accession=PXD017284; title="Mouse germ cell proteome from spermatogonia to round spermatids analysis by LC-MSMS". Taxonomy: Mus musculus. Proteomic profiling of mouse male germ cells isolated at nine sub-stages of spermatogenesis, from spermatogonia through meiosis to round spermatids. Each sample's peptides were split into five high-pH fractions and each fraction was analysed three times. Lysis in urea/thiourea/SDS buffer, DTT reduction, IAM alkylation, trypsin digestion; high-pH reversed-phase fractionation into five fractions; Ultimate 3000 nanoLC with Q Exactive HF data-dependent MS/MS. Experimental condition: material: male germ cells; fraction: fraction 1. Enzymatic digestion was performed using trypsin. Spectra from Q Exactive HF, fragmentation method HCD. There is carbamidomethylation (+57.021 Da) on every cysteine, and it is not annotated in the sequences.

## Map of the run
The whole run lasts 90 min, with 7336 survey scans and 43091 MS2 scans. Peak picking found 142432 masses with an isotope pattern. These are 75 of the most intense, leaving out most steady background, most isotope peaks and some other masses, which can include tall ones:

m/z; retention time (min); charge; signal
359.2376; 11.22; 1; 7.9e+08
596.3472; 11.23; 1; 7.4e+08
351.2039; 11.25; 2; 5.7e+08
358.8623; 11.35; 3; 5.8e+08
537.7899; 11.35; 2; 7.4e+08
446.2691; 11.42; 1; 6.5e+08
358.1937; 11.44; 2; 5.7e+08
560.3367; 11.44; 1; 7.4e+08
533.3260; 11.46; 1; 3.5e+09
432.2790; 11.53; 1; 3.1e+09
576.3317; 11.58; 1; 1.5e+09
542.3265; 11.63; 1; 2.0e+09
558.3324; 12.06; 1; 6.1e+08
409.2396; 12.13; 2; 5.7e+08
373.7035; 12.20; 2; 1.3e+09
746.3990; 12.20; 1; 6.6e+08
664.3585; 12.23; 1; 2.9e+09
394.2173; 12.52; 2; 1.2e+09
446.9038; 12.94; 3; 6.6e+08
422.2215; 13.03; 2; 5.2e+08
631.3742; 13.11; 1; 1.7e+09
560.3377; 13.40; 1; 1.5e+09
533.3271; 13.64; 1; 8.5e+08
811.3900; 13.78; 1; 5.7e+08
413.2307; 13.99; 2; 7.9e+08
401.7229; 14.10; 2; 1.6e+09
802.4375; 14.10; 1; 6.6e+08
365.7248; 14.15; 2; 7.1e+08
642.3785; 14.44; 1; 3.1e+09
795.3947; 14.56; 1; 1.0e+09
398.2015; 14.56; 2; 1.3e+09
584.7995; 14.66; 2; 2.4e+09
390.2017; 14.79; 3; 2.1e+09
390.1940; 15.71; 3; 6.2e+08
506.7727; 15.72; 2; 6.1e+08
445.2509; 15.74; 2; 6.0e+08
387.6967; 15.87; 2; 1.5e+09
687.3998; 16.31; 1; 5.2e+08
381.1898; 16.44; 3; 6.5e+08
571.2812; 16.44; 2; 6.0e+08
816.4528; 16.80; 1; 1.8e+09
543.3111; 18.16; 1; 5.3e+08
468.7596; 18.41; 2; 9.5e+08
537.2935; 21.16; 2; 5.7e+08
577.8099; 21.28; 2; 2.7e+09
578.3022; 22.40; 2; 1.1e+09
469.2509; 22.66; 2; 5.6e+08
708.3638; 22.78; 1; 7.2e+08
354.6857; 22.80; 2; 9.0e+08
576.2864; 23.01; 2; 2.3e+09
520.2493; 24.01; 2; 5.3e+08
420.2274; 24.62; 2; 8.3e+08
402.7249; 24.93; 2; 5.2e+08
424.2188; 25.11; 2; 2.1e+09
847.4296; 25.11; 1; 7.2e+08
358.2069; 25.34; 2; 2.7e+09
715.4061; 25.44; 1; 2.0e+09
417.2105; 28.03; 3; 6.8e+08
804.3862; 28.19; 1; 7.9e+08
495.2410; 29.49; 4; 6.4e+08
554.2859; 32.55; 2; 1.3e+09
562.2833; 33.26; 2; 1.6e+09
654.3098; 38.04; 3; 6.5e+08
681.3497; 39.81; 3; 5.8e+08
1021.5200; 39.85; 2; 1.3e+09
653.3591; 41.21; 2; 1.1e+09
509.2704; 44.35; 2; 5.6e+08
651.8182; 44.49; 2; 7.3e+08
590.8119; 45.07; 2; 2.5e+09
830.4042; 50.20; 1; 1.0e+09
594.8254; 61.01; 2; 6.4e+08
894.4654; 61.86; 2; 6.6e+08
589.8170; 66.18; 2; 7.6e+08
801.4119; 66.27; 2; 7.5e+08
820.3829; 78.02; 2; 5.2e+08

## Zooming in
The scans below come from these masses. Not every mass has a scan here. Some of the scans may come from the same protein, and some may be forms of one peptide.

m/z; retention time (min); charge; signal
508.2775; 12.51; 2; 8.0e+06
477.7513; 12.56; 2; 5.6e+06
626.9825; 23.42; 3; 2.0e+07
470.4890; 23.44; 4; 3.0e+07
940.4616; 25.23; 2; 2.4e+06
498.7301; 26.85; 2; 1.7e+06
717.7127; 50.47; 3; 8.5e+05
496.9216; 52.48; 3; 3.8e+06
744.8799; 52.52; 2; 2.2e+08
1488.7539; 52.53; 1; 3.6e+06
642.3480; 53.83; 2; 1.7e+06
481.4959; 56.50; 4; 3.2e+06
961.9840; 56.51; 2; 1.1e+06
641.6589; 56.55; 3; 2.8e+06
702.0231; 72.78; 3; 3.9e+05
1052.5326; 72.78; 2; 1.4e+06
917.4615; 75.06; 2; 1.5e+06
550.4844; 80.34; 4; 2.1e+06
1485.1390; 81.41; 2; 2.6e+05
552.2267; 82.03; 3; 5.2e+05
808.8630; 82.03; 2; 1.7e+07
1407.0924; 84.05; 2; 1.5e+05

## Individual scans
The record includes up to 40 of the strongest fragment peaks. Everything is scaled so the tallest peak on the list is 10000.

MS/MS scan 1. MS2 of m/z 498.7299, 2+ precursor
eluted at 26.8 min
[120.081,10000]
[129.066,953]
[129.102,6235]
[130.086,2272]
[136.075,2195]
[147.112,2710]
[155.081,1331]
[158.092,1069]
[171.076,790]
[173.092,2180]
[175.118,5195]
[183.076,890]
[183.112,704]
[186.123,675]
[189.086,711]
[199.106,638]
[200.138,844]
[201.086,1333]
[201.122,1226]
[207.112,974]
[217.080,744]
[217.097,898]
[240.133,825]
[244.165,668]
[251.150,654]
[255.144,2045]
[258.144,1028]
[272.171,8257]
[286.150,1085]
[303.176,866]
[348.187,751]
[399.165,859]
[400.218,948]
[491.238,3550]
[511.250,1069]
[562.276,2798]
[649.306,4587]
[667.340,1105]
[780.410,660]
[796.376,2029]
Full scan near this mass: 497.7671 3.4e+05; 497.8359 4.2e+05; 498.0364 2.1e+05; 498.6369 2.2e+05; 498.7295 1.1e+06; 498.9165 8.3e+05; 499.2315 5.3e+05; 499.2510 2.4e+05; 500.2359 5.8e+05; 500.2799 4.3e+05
Marked peaks:
m/z 120.081: immonium F
m/z 175.118: y_1+
m/z 649.306: y_6+
m/z 491.238: y_4+
m/z 562.276: y_5+
m/z 173.092: a_2+
m/z 796.376: y_7+
m/z 201.086: b_2+
m/z 286.150: y_2-NH3+
m/z 158.092: y_1-NH3+
m/z 129.066: internal AG
m/z 183.076: b_2-H2O+
m/z 303.176: y_2+
Rank 1: EAFSAGMQR [near certain]

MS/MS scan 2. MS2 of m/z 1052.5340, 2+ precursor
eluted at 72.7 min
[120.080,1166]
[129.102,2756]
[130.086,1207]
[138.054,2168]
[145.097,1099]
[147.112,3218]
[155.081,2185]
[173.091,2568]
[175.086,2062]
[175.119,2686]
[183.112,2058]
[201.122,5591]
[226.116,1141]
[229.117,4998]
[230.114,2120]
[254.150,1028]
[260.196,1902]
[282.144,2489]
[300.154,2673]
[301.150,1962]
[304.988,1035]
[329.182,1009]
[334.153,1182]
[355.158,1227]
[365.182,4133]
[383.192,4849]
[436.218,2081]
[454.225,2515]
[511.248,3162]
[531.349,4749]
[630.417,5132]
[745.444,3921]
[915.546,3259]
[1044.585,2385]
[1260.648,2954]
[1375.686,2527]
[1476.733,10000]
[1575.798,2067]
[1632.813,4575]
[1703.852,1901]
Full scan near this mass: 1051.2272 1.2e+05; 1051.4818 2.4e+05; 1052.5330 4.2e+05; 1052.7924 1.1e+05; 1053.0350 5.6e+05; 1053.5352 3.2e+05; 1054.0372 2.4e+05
Marked peaks:
m/z 1476.733: y_14+
m/z 201.122: a_2+
m/z 630.417: y_6+
m/z 229.117: b_2+
m/z 383.192: b_4-H2O+
m/z 531.349: y_5+
m/z 1632.813: y_16+
m/z 745.444: y_7+
m/z 915.546: y_9+
m/z 147.112: y_1+
m/z 511.248: b_6-H2O+
m/z 1260.648: y_12+
m/z 129.102: y_1-H2O+
m/z 300.154: b_3+
m/z 173.091: internal AT
m/z 1375.686: y_13+
m/z 454.225: b_5-H2O+
m/z 282.144: b_3-H2O+
m/z 1044.585: y_10+
m/z 155.081: internal AT-H2O
m/z 230.114: internal TAG
m/z 1575.798: y_15+
m/z 301.150: internal ATAG
m/z 260.196: y_2+
m/z 1703.852: y_17+
m/z 130.086: y_1-NH3+
m/z 145.097: internal AT-CO
m/z 329.182: internal TAGV
Rank 1: EVATAGVTDSEEGIDVGTLLK [near certain]

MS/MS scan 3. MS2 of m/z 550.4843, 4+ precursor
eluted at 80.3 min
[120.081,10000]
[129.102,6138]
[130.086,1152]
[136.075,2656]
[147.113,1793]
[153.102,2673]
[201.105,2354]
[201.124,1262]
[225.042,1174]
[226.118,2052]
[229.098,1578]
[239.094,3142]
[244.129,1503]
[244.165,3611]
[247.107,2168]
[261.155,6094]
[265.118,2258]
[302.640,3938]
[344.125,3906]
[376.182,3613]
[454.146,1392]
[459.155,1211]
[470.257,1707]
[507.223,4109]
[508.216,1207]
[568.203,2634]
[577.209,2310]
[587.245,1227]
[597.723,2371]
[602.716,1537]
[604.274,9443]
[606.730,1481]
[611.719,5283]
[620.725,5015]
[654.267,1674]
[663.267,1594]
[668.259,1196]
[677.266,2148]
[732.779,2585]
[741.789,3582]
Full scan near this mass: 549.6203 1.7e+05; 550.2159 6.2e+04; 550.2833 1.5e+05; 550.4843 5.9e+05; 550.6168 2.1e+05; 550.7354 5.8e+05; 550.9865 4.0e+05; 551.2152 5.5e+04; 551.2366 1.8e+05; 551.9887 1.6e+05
Marked peaks:
m/z 120.081: immonium F
m/z 604.274: y_5+
m/z 129.102: y_1-H2O+
m/z 261.155: y_2+
m/z 507.223: y_4+
m/z 302.640: y_5++
m/z 344.125: internal PMD
m/z 376.182: y_3+
m/z 136.075: immonium Y
m/z 265.118: a_2+
m/z 147.113: y_1+
m/z 244.129: y_2-NH3+
m/z 201.124: internal SI
m/z 587.245: y_5-NH3+
m/z 130.086: y_1-NH3+
Rank 1: EYFGGFGEVESIELPMDNK with a calcium ion in place of two protons (+37.947 Da); the site is not settled [toss-up]

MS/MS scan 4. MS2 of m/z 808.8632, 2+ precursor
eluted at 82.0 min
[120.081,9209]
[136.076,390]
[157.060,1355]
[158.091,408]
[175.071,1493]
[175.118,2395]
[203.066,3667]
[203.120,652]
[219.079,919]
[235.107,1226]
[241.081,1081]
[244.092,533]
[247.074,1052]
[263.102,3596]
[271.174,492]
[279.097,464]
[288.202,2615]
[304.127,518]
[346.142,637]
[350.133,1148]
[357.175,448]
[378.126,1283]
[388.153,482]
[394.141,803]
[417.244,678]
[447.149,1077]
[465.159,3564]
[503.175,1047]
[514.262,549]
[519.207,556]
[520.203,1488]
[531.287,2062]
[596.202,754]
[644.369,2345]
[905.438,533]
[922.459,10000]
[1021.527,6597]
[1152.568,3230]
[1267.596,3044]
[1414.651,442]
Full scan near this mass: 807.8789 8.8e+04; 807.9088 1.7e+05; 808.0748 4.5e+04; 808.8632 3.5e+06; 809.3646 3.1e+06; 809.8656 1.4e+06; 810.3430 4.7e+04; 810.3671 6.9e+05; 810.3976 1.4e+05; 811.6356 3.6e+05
Marked peaks:
m/z 922.459: y_7+
m/z 120.081: immonium F
m/z 1021.527: y_8+
m/z 203.066: b_2+
m/z 263.102: internal DF
m/z 465.159: b_4+
m/z 1152.568: y_9+
m/z 1267.596: y_10+
m/z 288.202: y_2+
m/z 175.118: y_1+
m/z 644.369: y_5+
m/z 531.287: y_4+
m/z 175.071: a_2+
m/z 378.126: internal DFD
m/z 235.107: internal DF-CO
m/z 350.133: b_3+
m/z 447.149: b_4-H2O+
m/z 247.074: internal DM
m/z 219.079: internal DM-CO
m/z 394.141: internal FDM
m/z 596.202: b_5+
m/z 417.244: y_3+
m/z 346.142: internal DMV
m/z 514.262: y_4-NH3+
m/z 905.438: y_7-NH3+
m/z 244.092: internal NE
m/z 271.174: y_2-NH3+
m/z 279.097: internal DY
m/z 357.175: internal LNE
m/z 1414.651: y_11+
m/z 158.091: y_1-NH3+
m/z 136.076: immonium Y
Rank 1: SDFDMVDYLNELR [near certain]

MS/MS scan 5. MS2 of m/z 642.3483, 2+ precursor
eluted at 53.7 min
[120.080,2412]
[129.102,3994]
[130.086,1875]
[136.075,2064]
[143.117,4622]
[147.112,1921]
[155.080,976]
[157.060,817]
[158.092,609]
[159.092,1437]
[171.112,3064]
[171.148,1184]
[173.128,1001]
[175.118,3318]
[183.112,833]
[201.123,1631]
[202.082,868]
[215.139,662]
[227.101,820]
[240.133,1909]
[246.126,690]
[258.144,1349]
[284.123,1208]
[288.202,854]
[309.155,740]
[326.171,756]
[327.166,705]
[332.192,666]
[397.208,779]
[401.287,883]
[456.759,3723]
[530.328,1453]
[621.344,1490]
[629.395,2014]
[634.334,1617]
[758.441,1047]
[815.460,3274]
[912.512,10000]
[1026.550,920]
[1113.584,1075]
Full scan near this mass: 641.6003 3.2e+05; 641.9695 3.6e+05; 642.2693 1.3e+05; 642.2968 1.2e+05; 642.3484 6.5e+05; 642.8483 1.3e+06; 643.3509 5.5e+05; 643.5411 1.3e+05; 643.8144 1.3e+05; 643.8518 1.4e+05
Marked peaks:
m/z 912.512: y_8+
m/z 143.117: a_2+
m/z 456.759: y_8++
m/z 175.118: y_1+
m/z 815.460: y_7+
m/z 171.112: b_2+
m/z 629.395: y_5+
m/z 240.133: b_3-H2O+
m/z 201.123: internal LS
m/z 530.328: y_4+
m/z 258.144: b_3+
m/z 284.123: internal PGE
m/z 1113.584: y_10+
m/z 758.441: y_6+
m/z 173.128: internal LS-CO
m/z 155.080: internal PG
m/z 1026.550: y_9+
m/z 401.287: y_3+
m/z 202.082: internal SN
m/z 288.202: y_2+
m/z 183.112: internal LS-H2O
m/z 158.092: y_1-NH3+
Rank 1: GLSNPGEVEILR [near certain]

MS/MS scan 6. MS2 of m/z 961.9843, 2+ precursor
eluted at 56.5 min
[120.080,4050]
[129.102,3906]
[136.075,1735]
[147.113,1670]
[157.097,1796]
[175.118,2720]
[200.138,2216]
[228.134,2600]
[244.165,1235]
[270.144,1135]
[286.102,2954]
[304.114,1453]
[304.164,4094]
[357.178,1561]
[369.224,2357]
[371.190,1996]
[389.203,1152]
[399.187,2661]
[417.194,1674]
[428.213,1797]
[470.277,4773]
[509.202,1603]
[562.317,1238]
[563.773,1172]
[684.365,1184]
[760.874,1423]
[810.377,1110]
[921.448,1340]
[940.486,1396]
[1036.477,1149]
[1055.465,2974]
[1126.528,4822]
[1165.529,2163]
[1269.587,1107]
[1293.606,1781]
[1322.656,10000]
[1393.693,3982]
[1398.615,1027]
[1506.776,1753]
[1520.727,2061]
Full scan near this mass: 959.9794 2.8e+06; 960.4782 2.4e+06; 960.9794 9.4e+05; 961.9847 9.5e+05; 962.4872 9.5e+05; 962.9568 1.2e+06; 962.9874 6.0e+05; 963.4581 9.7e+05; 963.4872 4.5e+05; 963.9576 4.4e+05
Marked peaks:
m/z 1322.656: y_12+
m/z 1126.528: y_10+
m/z 470.277: y_4+
m/z 1393.693: y_13+
m/z 286.102: b_3-H2O+
m/z 175.118: y_1+
m/z 399.187: b_4-H2O+
m/z 369.224: y_3+
m/z 1506.776: y_14+
m/z 417.194: b_4+
m/z 304.114: b_3+
m/z 684.365: y_6+
m/z 563.773: y_10++
m/z 389.203: a_4+
Rank 1: ESSIIAPVPTEDVDTPPR [near certain]
Probably co-isolated: NLEAVETLGSTSTICSDK (2+), giving y_1+ 147.113, b_2+ 228.134, b_3+ 357.178, b_4+ 428.213, y_4+ 509.202, y_10+ 1055.465

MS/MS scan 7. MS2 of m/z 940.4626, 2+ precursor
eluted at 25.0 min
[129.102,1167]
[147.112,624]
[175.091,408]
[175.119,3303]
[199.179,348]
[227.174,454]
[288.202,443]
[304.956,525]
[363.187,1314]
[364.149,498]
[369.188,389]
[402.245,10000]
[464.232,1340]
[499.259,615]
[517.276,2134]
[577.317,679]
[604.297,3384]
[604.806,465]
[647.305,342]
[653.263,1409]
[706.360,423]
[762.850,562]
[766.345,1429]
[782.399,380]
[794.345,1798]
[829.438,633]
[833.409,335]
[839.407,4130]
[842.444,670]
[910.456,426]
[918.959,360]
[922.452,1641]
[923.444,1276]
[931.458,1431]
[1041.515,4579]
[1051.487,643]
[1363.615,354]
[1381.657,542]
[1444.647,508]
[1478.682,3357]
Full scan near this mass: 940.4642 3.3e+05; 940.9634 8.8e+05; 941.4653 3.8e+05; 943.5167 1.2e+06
Marked peaks:
m/z 402.245: y_3+
m/z 1041.515: b_9+
m/z 839.407: y_7+
m/z 604.297: y_10++
m/z 1478.682: b_13+
m/z 175.119: y_1+
m/z 517.276: y_4+
m/z 931.458: precursor-H2O++
m/z 1051.487: y_9+
m/z 829.438: b_7+
m/z 499.259: y_4-H2O+
m/z 762.850: y_13++
m/z 227.174: b_2+
m/z 288.202: y_2+
m/z 369.188: internal DRP
m/z 199.179: a_2+
Rank 1: LLETTDRPDGHQN[Deamidated]NLR [near certain]

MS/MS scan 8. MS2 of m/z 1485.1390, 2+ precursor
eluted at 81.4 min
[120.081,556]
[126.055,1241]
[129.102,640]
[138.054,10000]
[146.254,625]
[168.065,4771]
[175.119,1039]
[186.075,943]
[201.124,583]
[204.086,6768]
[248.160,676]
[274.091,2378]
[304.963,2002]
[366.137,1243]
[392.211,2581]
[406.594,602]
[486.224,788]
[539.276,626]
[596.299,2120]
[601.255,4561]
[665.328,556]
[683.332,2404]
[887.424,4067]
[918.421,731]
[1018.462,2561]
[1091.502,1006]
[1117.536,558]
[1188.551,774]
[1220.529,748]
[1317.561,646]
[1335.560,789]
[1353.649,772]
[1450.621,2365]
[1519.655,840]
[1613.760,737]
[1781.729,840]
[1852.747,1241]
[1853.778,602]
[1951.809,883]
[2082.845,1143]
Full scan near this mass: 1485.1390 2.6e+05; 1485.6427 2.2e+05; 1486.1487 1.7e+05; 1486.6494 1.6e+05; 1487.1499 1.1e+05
Marked peaks:
m/z 601.255: b_5+
m/z 887.424: y_9+
m/z 392.211: y_4+
m/z 1018.462: y_10+
m/z 683.332: y_7+
m/z 596.299: y_6+
m/z 1852.747: b_16+
m/z 2082.845: b_18+
m/z 1091.502: b_9+
m/z 1951.809: b_17+
m/z 1519.655: y_15+
m/z 1781.729: b_15+
m/z 1335.560: b_11+
m/z 486.224: b_4+
m/z 1188.551: y_12+
m/z 1220.529: b_10+
m/z 248.160: y_2+
m/z 1317.561: b_11-H2O+
m/z 129.102: y_1-H2O+
m/z 539.276: y_5+
m/z 1117.536: y_11+
m/z 120.081: immonium F
m/z 665.328: y_7-H2O+
Rank 1: RAEEDLTFEEDDEMAAVMGFSGFGSTK [near certain]

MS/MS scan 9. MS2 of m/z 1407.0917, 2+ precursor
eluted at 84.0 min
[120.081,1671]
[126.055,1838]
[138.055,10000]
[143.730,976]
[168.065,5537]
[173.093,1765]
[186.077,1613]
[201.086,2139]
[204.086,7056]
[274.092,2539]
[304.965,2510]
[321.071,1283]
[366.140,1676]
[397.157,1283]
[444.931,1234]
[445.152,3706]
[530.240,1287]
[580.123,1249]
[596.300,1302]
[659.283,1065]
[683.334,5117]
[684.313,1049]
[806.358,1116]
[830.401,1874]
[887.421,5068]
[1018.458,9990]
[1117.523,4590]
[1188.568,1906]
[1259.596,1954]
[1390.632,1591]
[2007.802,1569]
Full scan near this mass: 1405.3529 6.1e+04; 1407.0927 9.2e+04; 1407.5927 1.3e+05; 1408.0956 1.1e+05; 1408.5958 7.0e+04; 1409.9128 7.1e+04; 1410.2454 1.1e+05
Compared with scan 8, this peptide measures about 156.09 Da lighter. Shared peaks include that scan's y_6+, y_7+, y_9+, y_10+, y_11+ and y_12+. Moved by the same mass: scan 8's b_5+ to 445.152 (b_4+ here).
Marked peaks:
m/z 1018.458: y_10+
m/z 683.334: y_7+
m/z 887.421: y_9+
m/z 1117.523: y_11+
m/z 445.152: b_4+
m/z 201.086: b_2+
m/z 1259.596: y_13+
m/z 1188.568: y_12+
m/z 830.401: y_8+
m/z 173.093: a_2+
m/z 120.081: immonium F
m/z 1390.632: y_14+
m/z 2007.802: y_19+
m/z 596.300: y_6+
m/z 806.358: b_7+
m/z 659.283: b_6+
Rank 1: AEEDLTFEEDDEMAAVMGFSGFGSTK [near certain]

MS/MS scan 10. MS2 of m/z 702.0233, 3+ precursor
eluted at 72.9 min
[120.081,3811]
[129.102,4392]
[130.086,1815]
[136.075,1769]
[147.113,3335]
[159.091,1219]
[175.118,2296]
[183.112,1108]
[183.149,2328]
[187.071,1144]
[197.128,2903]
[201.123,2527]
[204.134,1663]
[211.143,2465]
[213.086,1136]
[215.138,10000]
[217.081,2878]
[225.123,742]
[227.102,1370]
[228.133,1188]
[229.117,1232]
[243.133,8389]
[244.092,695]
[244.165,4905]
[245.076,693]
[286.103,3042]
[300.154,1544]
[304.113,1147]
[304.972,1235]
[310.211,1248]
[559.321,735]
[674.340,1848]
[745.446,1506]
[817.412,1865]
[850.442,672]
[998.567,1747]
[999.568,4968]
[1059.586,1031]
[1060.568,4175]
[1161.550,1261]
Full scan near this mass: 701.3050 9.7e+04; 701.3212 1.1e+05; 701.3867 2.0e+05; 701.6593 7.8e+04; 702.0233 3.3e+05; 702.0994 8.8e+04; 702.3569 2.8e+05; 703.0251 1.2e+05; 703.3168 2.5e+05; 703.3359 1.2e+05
Same neutral mass as scan 2, in a different charge state and at about the same time. The peaks in common include scan 2's b_2+, b_3+, y_1+ and y_7+.
Marked peaks:
m/z 129.102: y_1-H2O+
m/z 147.113: y_1+
m/z 201.123: a_2+
m/z 130.086: y_1-NH3+
m/z 300.154: b_3+
m/z 745.446: y_7+
m/z 229.117: b_2+
Rank 1: EVATAGVTDSEEGIDVGTLLK [toss-up]

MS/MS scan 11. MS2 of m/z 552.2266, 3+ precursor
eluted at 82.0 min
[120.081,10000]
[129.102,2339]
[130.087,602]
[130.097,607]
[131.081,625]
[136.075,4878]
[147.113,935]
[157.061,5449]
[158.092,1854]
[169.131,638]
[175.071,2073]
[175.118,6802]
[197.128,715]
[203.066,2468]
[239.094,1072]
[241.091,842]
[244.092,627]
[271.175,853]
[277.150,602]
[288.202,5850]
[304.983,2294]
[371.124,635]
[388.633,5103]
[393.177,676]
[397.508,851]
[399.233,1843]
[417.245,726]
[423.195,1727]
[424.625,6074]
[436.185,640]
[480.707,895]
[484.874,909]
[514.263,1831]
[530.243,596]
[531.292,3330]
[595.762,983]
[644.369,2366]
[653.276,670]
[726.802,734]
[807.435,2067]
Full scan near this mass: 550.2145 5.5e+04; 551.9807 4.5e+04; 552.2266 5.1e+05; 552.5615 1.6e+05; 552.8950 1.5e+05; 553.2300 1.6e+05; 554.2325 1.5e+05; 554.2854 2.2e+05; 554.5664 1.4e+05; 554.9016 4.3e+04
Compared with scan 4, the neutral mass is about 37.95 Da heavier. The peaks in common include scan 4's b_2+, y_1+, y_2+, y_3+, y_4+ and y_5+.
Marked peaks:
m/z 120.081: immonium F
m/z 175.118: y_1+
m/z 288.202: y_2+
m/z 136.075: immonium Y
m/z 531.292: y_4+
m/z 203.066: b_2+
m/z 644.369: y_5+
m/z 175.071: a_2+
m/z 807.435: y_6+
m/z 158.092: y_1-NH3+
m/z 399.233: y_3-H2O+
m/z 514.263: y_4-NH3+
m/z 595.762: y_9++
m/z 484.874: y_11+++
m/z 480.707: y_7++
m/z 271.175: y_2-NH3+
m/z 726.802: y_11++
m/z 417.245: y_3+
m/z 653.276: y_10++
m/z 244.092: internal NE
m/z 530.243: y_8++
Rank 1: SDFDMVDYLNELR + a calcium ion in place of two protons (+37.947 Da) (site open) [very likely]

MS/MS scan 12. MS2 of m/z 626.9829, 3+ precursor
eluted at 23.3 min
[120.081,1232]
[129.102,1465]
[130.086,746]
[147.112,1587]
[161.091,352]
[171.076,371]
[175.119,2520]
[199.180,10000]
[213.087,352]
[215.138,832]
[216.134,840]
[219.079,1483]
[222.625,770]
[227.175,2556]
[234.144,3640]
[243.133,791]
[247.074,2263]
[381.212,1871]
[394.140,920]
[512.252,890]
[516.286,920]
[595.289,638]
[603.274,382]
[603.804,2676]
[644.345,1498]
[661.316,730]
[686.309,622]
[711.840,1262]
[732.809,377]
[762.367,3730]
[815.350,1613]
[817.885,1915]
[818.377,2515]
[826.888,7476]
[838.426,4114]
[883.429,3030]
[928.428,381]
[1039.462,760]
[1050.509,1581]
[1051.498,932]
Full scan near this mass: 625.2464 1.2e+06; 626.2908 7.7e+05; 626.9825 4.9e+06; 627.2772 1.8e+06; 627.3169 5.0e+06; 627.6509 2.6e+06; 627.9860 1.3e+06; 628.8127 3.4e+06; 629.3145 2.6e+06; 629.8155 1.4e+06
Relative to scan 7, this peptide measures about 0.98 Da lighter. Shared peaks include that scan's b_2+ and y_1+. Moved by the same mass, divided by the ion's charge: scan 7's y_4+ to 516.286, y_7+ to 838.426, y_9+ to 1050.509, y_10++ to 603.804, y_13++ to 762.367.
Marked peaks:
m/z 199.180: a_2+
m/z 826.888: y_14++
m/z 838.426: y_7+
m/z 762.367: y_13++
m/z 883.429: y_15++
m/z 603.804: y_10++
m/z 227.175: b_2+
m/z 175.119: y_1+
m/z 818.377: y_14-NH3++
m/z 817.885: y_14-H2O++
m/z 1050.509: y_9+
m/z 644.345: y_5+
m/z 711.840: y_12++
m/z 516.286: y_4+
m/z 215.138: internal LE-CO
m/z 243.133: internal LE
m/z 661.316: y_11++
m/z 595.289: y_10-NH3++
m/z 213.087: internal PD
Rank 1: LLETTDRPDGHQNNLR [near certain]

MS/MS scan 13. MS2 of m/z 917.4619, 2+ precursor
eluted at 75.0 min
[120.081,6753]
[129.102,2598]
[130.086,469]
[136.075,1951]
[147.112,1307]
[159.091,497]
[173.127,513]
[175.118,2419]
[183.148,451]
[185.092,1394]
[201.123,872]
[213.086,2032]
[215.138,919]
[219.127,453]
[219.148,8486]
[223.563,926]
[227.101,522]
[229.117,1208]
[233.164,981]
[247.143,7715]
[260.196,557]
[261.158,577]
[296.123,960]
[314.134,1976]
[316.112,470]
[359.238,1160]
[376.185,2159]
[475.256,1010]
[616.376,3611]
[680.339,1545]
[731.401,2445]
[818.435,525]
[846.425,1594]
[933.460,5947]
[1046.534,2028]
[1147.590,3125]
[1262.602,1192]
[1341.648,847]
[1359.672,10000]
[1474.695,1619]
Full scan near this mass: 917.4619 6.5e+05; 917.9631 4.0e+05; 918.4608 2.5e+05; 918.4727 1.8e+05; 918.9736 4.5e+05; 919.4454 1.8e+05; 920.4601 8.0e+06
Marked peaks:
m/z 1359.672: y_13+
m/z 219.148: a_2+
m/z 247.143: b_2+
m/z 120.081: immonium F
m/z 933.460: y_9+
m/z 616.376: y_6+
m/z 1147.590: y_11+
m/z 731.401: y_7+
m/z 175.118: y_1+
m/z 376.185: internal FLD
m/z 213.086: internal DP
m/z 1046.534: y_10+
m/z 314.134: internal PN[Deamidated]T
m/z 1474.695: y_14+
m/z 846.425: y_8+
m/z 680.339: y_13++
m/z 185.092: internal DP-CO
m/z 229.117: internal LD
m/z 359.238: y_3+
m/z 475.256: b_4+
m/z 233.164: internal FL-CO
m/z 296.123: internal PN[Deamidated]T-H2O
m/z 215.138: internal TL
m/z 201.123: internal LS
m/z 1341.648: y_13-H2O+
m/z 261.158: internal FL
m/z 173.127: internal LS-CO
Rank 1: VFLDPN[Deamidated]TLSDDGTVALR [near certain]

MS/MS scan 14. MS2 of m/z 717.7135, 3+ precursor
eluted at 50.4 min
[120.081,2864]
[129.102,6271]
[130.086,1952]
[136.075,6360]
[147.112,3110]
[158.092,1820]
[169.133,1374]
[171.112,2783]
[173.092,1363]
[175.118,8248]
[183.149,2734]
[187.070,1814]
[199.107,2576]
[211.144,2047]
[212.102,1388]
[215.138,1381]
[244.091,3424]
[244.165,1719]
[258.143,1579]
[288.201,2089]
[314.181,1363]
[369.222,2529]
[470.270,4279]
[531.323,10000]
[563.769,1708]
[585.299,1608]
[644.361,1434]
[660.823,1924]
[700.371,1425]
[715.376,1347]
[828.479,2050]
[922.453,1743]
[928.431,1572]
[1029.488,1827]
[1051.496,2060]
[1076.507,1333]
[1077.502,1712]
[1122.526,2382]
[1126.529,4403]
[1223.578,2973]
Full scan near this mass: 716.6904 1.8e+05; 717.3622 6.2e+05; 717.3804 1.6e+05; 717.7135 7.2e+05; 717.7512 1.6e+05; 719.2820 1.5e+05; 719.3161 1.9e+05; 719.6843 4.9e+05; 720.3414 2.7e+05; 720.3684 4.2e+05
Marked peaks:
m/z 175.118: y_1+
m/z 1126.529: y_10+
m/z 470.270: y_4+
m/z 369.222: y_3+
m/z 828.479: b_8+
m/z 211.144: b_2-NH3+
m/z 1029.488: y_9+
m/z 158.092: y_1-NH3+
m/z 563.769: y_10++
m/z 585.299: y_5+
m/z 928.431: y_8+
m/z 644.361: b_6+
Rank 1: VKESSIIAPVPTEDVDTPPR isolated at M+1 [very likely]

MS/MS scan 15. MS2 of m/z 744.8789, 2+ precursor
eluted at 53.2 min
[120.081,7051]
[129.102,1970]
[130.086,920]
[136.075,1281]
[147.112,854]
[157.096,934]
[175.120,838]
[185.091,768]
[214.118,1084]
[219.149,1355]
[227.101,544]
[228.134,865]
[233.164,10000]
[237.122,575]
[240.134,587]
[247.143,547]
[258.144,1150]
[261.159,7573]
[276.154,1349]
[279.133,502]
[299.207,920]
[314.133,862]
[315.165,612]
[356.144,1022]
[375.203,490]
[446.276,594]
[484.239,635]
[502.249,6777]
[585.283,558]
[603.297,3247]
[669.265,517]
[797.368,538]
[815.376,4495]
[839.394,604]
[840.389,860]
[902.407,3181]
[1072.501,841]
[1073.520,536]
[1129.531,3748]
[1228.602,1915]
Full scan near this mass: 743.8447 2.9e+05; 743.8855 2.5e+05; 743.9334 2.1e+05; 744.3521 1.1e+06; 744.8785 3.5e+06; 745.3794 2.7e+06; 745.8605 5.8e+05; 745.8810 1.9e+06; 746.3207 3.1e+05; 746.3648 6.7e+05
Marked peaks:
m/z 233.164: a_2+
m/z 261.159: b_2+
m/z 120.081: immonium F
m/z 502.249: y_4+
m/z 815.376: y_7+
m/z 1129.531: y_11+
m/z 603.297: y_5+
m/z 902.407: y_8+
m/z 129.102: y_1-H2O+
m/z 1228.602: y_12+
m/z 219.149: internal FV-CO
m/z 276.154: y_2+
m/z 258.144: y_2-H2O+
m/z 214.118: internal VGG
m/z 356.144: internal PEE
m/z 157.096: internal VG
m/z 130.086: y_1-NH3+
m/z 228.134: internal GGL
m/z 314.133: internal PDT
m/z 147.112: y_1+
m/z 185.091: internal SP
m/z 484.239: y_4-H2O+
m/z 315.165: internal GGLS
m/z 585.283: y_5-H2O+
m/z 247.143: internal FV
m/z 227.101: internal PE
m/z 797.368: y_7-H2O+
Rank 1: IFVGGLSPDTPEEK [near certain]

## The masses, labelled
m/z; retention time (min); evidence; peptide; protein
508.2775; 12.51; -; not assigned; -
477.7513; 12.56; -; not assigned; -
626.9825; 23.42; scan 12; LLETTDRPDGHQNNLR; Kpnb1
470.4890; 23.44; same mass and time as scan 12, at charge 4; LLETTDRPDGHQNNLR; Kpnb1
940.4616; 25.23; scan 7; LLETTDRPDGHQN[Deamidated]NLR; Kpnb1
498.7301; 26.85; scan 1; EAFSAGMQR; Plekha8
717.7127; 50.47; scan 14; VKESSIIAPVPTEDVDTPPR isolated at M+1; Ezh2
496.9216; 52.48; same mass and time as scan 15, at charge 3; IFVGGLSPDTPEEK; Hnrnpd
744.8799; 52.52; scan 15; IFVGGLSPDTPEEK; Hnrnpd
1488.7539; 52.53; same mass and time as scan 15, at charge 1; IFVGGLSPDTPEEK; Hnrnpd
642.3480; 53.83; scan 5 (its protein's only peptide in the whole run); GLSNPGEVEILR; Rxrb (rests on one peptide)
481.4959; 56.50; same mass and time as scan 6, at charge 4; ESSIIAPVPTEDVDTPPR; Ezh2
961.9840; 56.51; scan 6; ESSIIAPVPTEDVDTPPR; Ezh2
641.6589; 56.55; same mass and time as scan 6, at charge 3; ESSIIAPVPTEDVDTPPR; Ezh2
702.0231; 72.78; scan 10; EVATAGVTDSEEGIDVGTLLK (uncertain); Plekha8, if the peptide is right
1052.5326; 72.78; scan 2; EVATAGVTDSEEGIDVGTLLK; Plekha8
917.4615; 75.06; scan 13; VFLDPN[Deamidated]TLSDDGTVALR; Prep
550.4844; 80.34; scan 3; EYFGGFGEVESIELPMDNK plus a calcium ion in place of two protons (+37.947 Da), site not determined (only a guess); Hnrnpd, if the peptide is right
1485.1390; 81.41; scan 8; RAEEDLTFEEDDEMAAVMGFSGFGSTK; Zmat2
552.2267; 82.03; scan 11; SDFDMVDYLNELR and a calcium ion in place of two protons (+37.947 Da), position not fixed by the fragments; Kpnb1
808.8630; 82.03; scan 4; SDFDMVDYLNELR; Kpnb1
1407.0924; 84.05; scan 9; AEEDLTFEEDDEMAAVMGFSGFGSTK; Zmat2

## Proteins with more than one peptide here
- Scans 1 and 2: 2 peptides of Pleckstrin homology domain-containing family A member 8 (Plekha8, Q80W71). These scans cover residues 136-156 and 480-488 of its 519 residues. Scan 10 may belong here too.
- Scans 4, 7, 11 and 12: 2 peptides of Importin subunit beta-1 (Kpnb1, P70168). These scans cover residues 510-525 and 750-762 of its 876 residues.
- Scans 6 and 14: 2 peptides of Histone-lysine N-methyltransferase EZH2 (Ezh2, Q61188). These scans cover residues 471-490 of its 746 residues.
- Scans 8 and 9: 2 peptides of Zinc finger matrin-type protein 2 (Zmat2, Q9CPW7). These scans cover residues 170-196 of its 199 residues.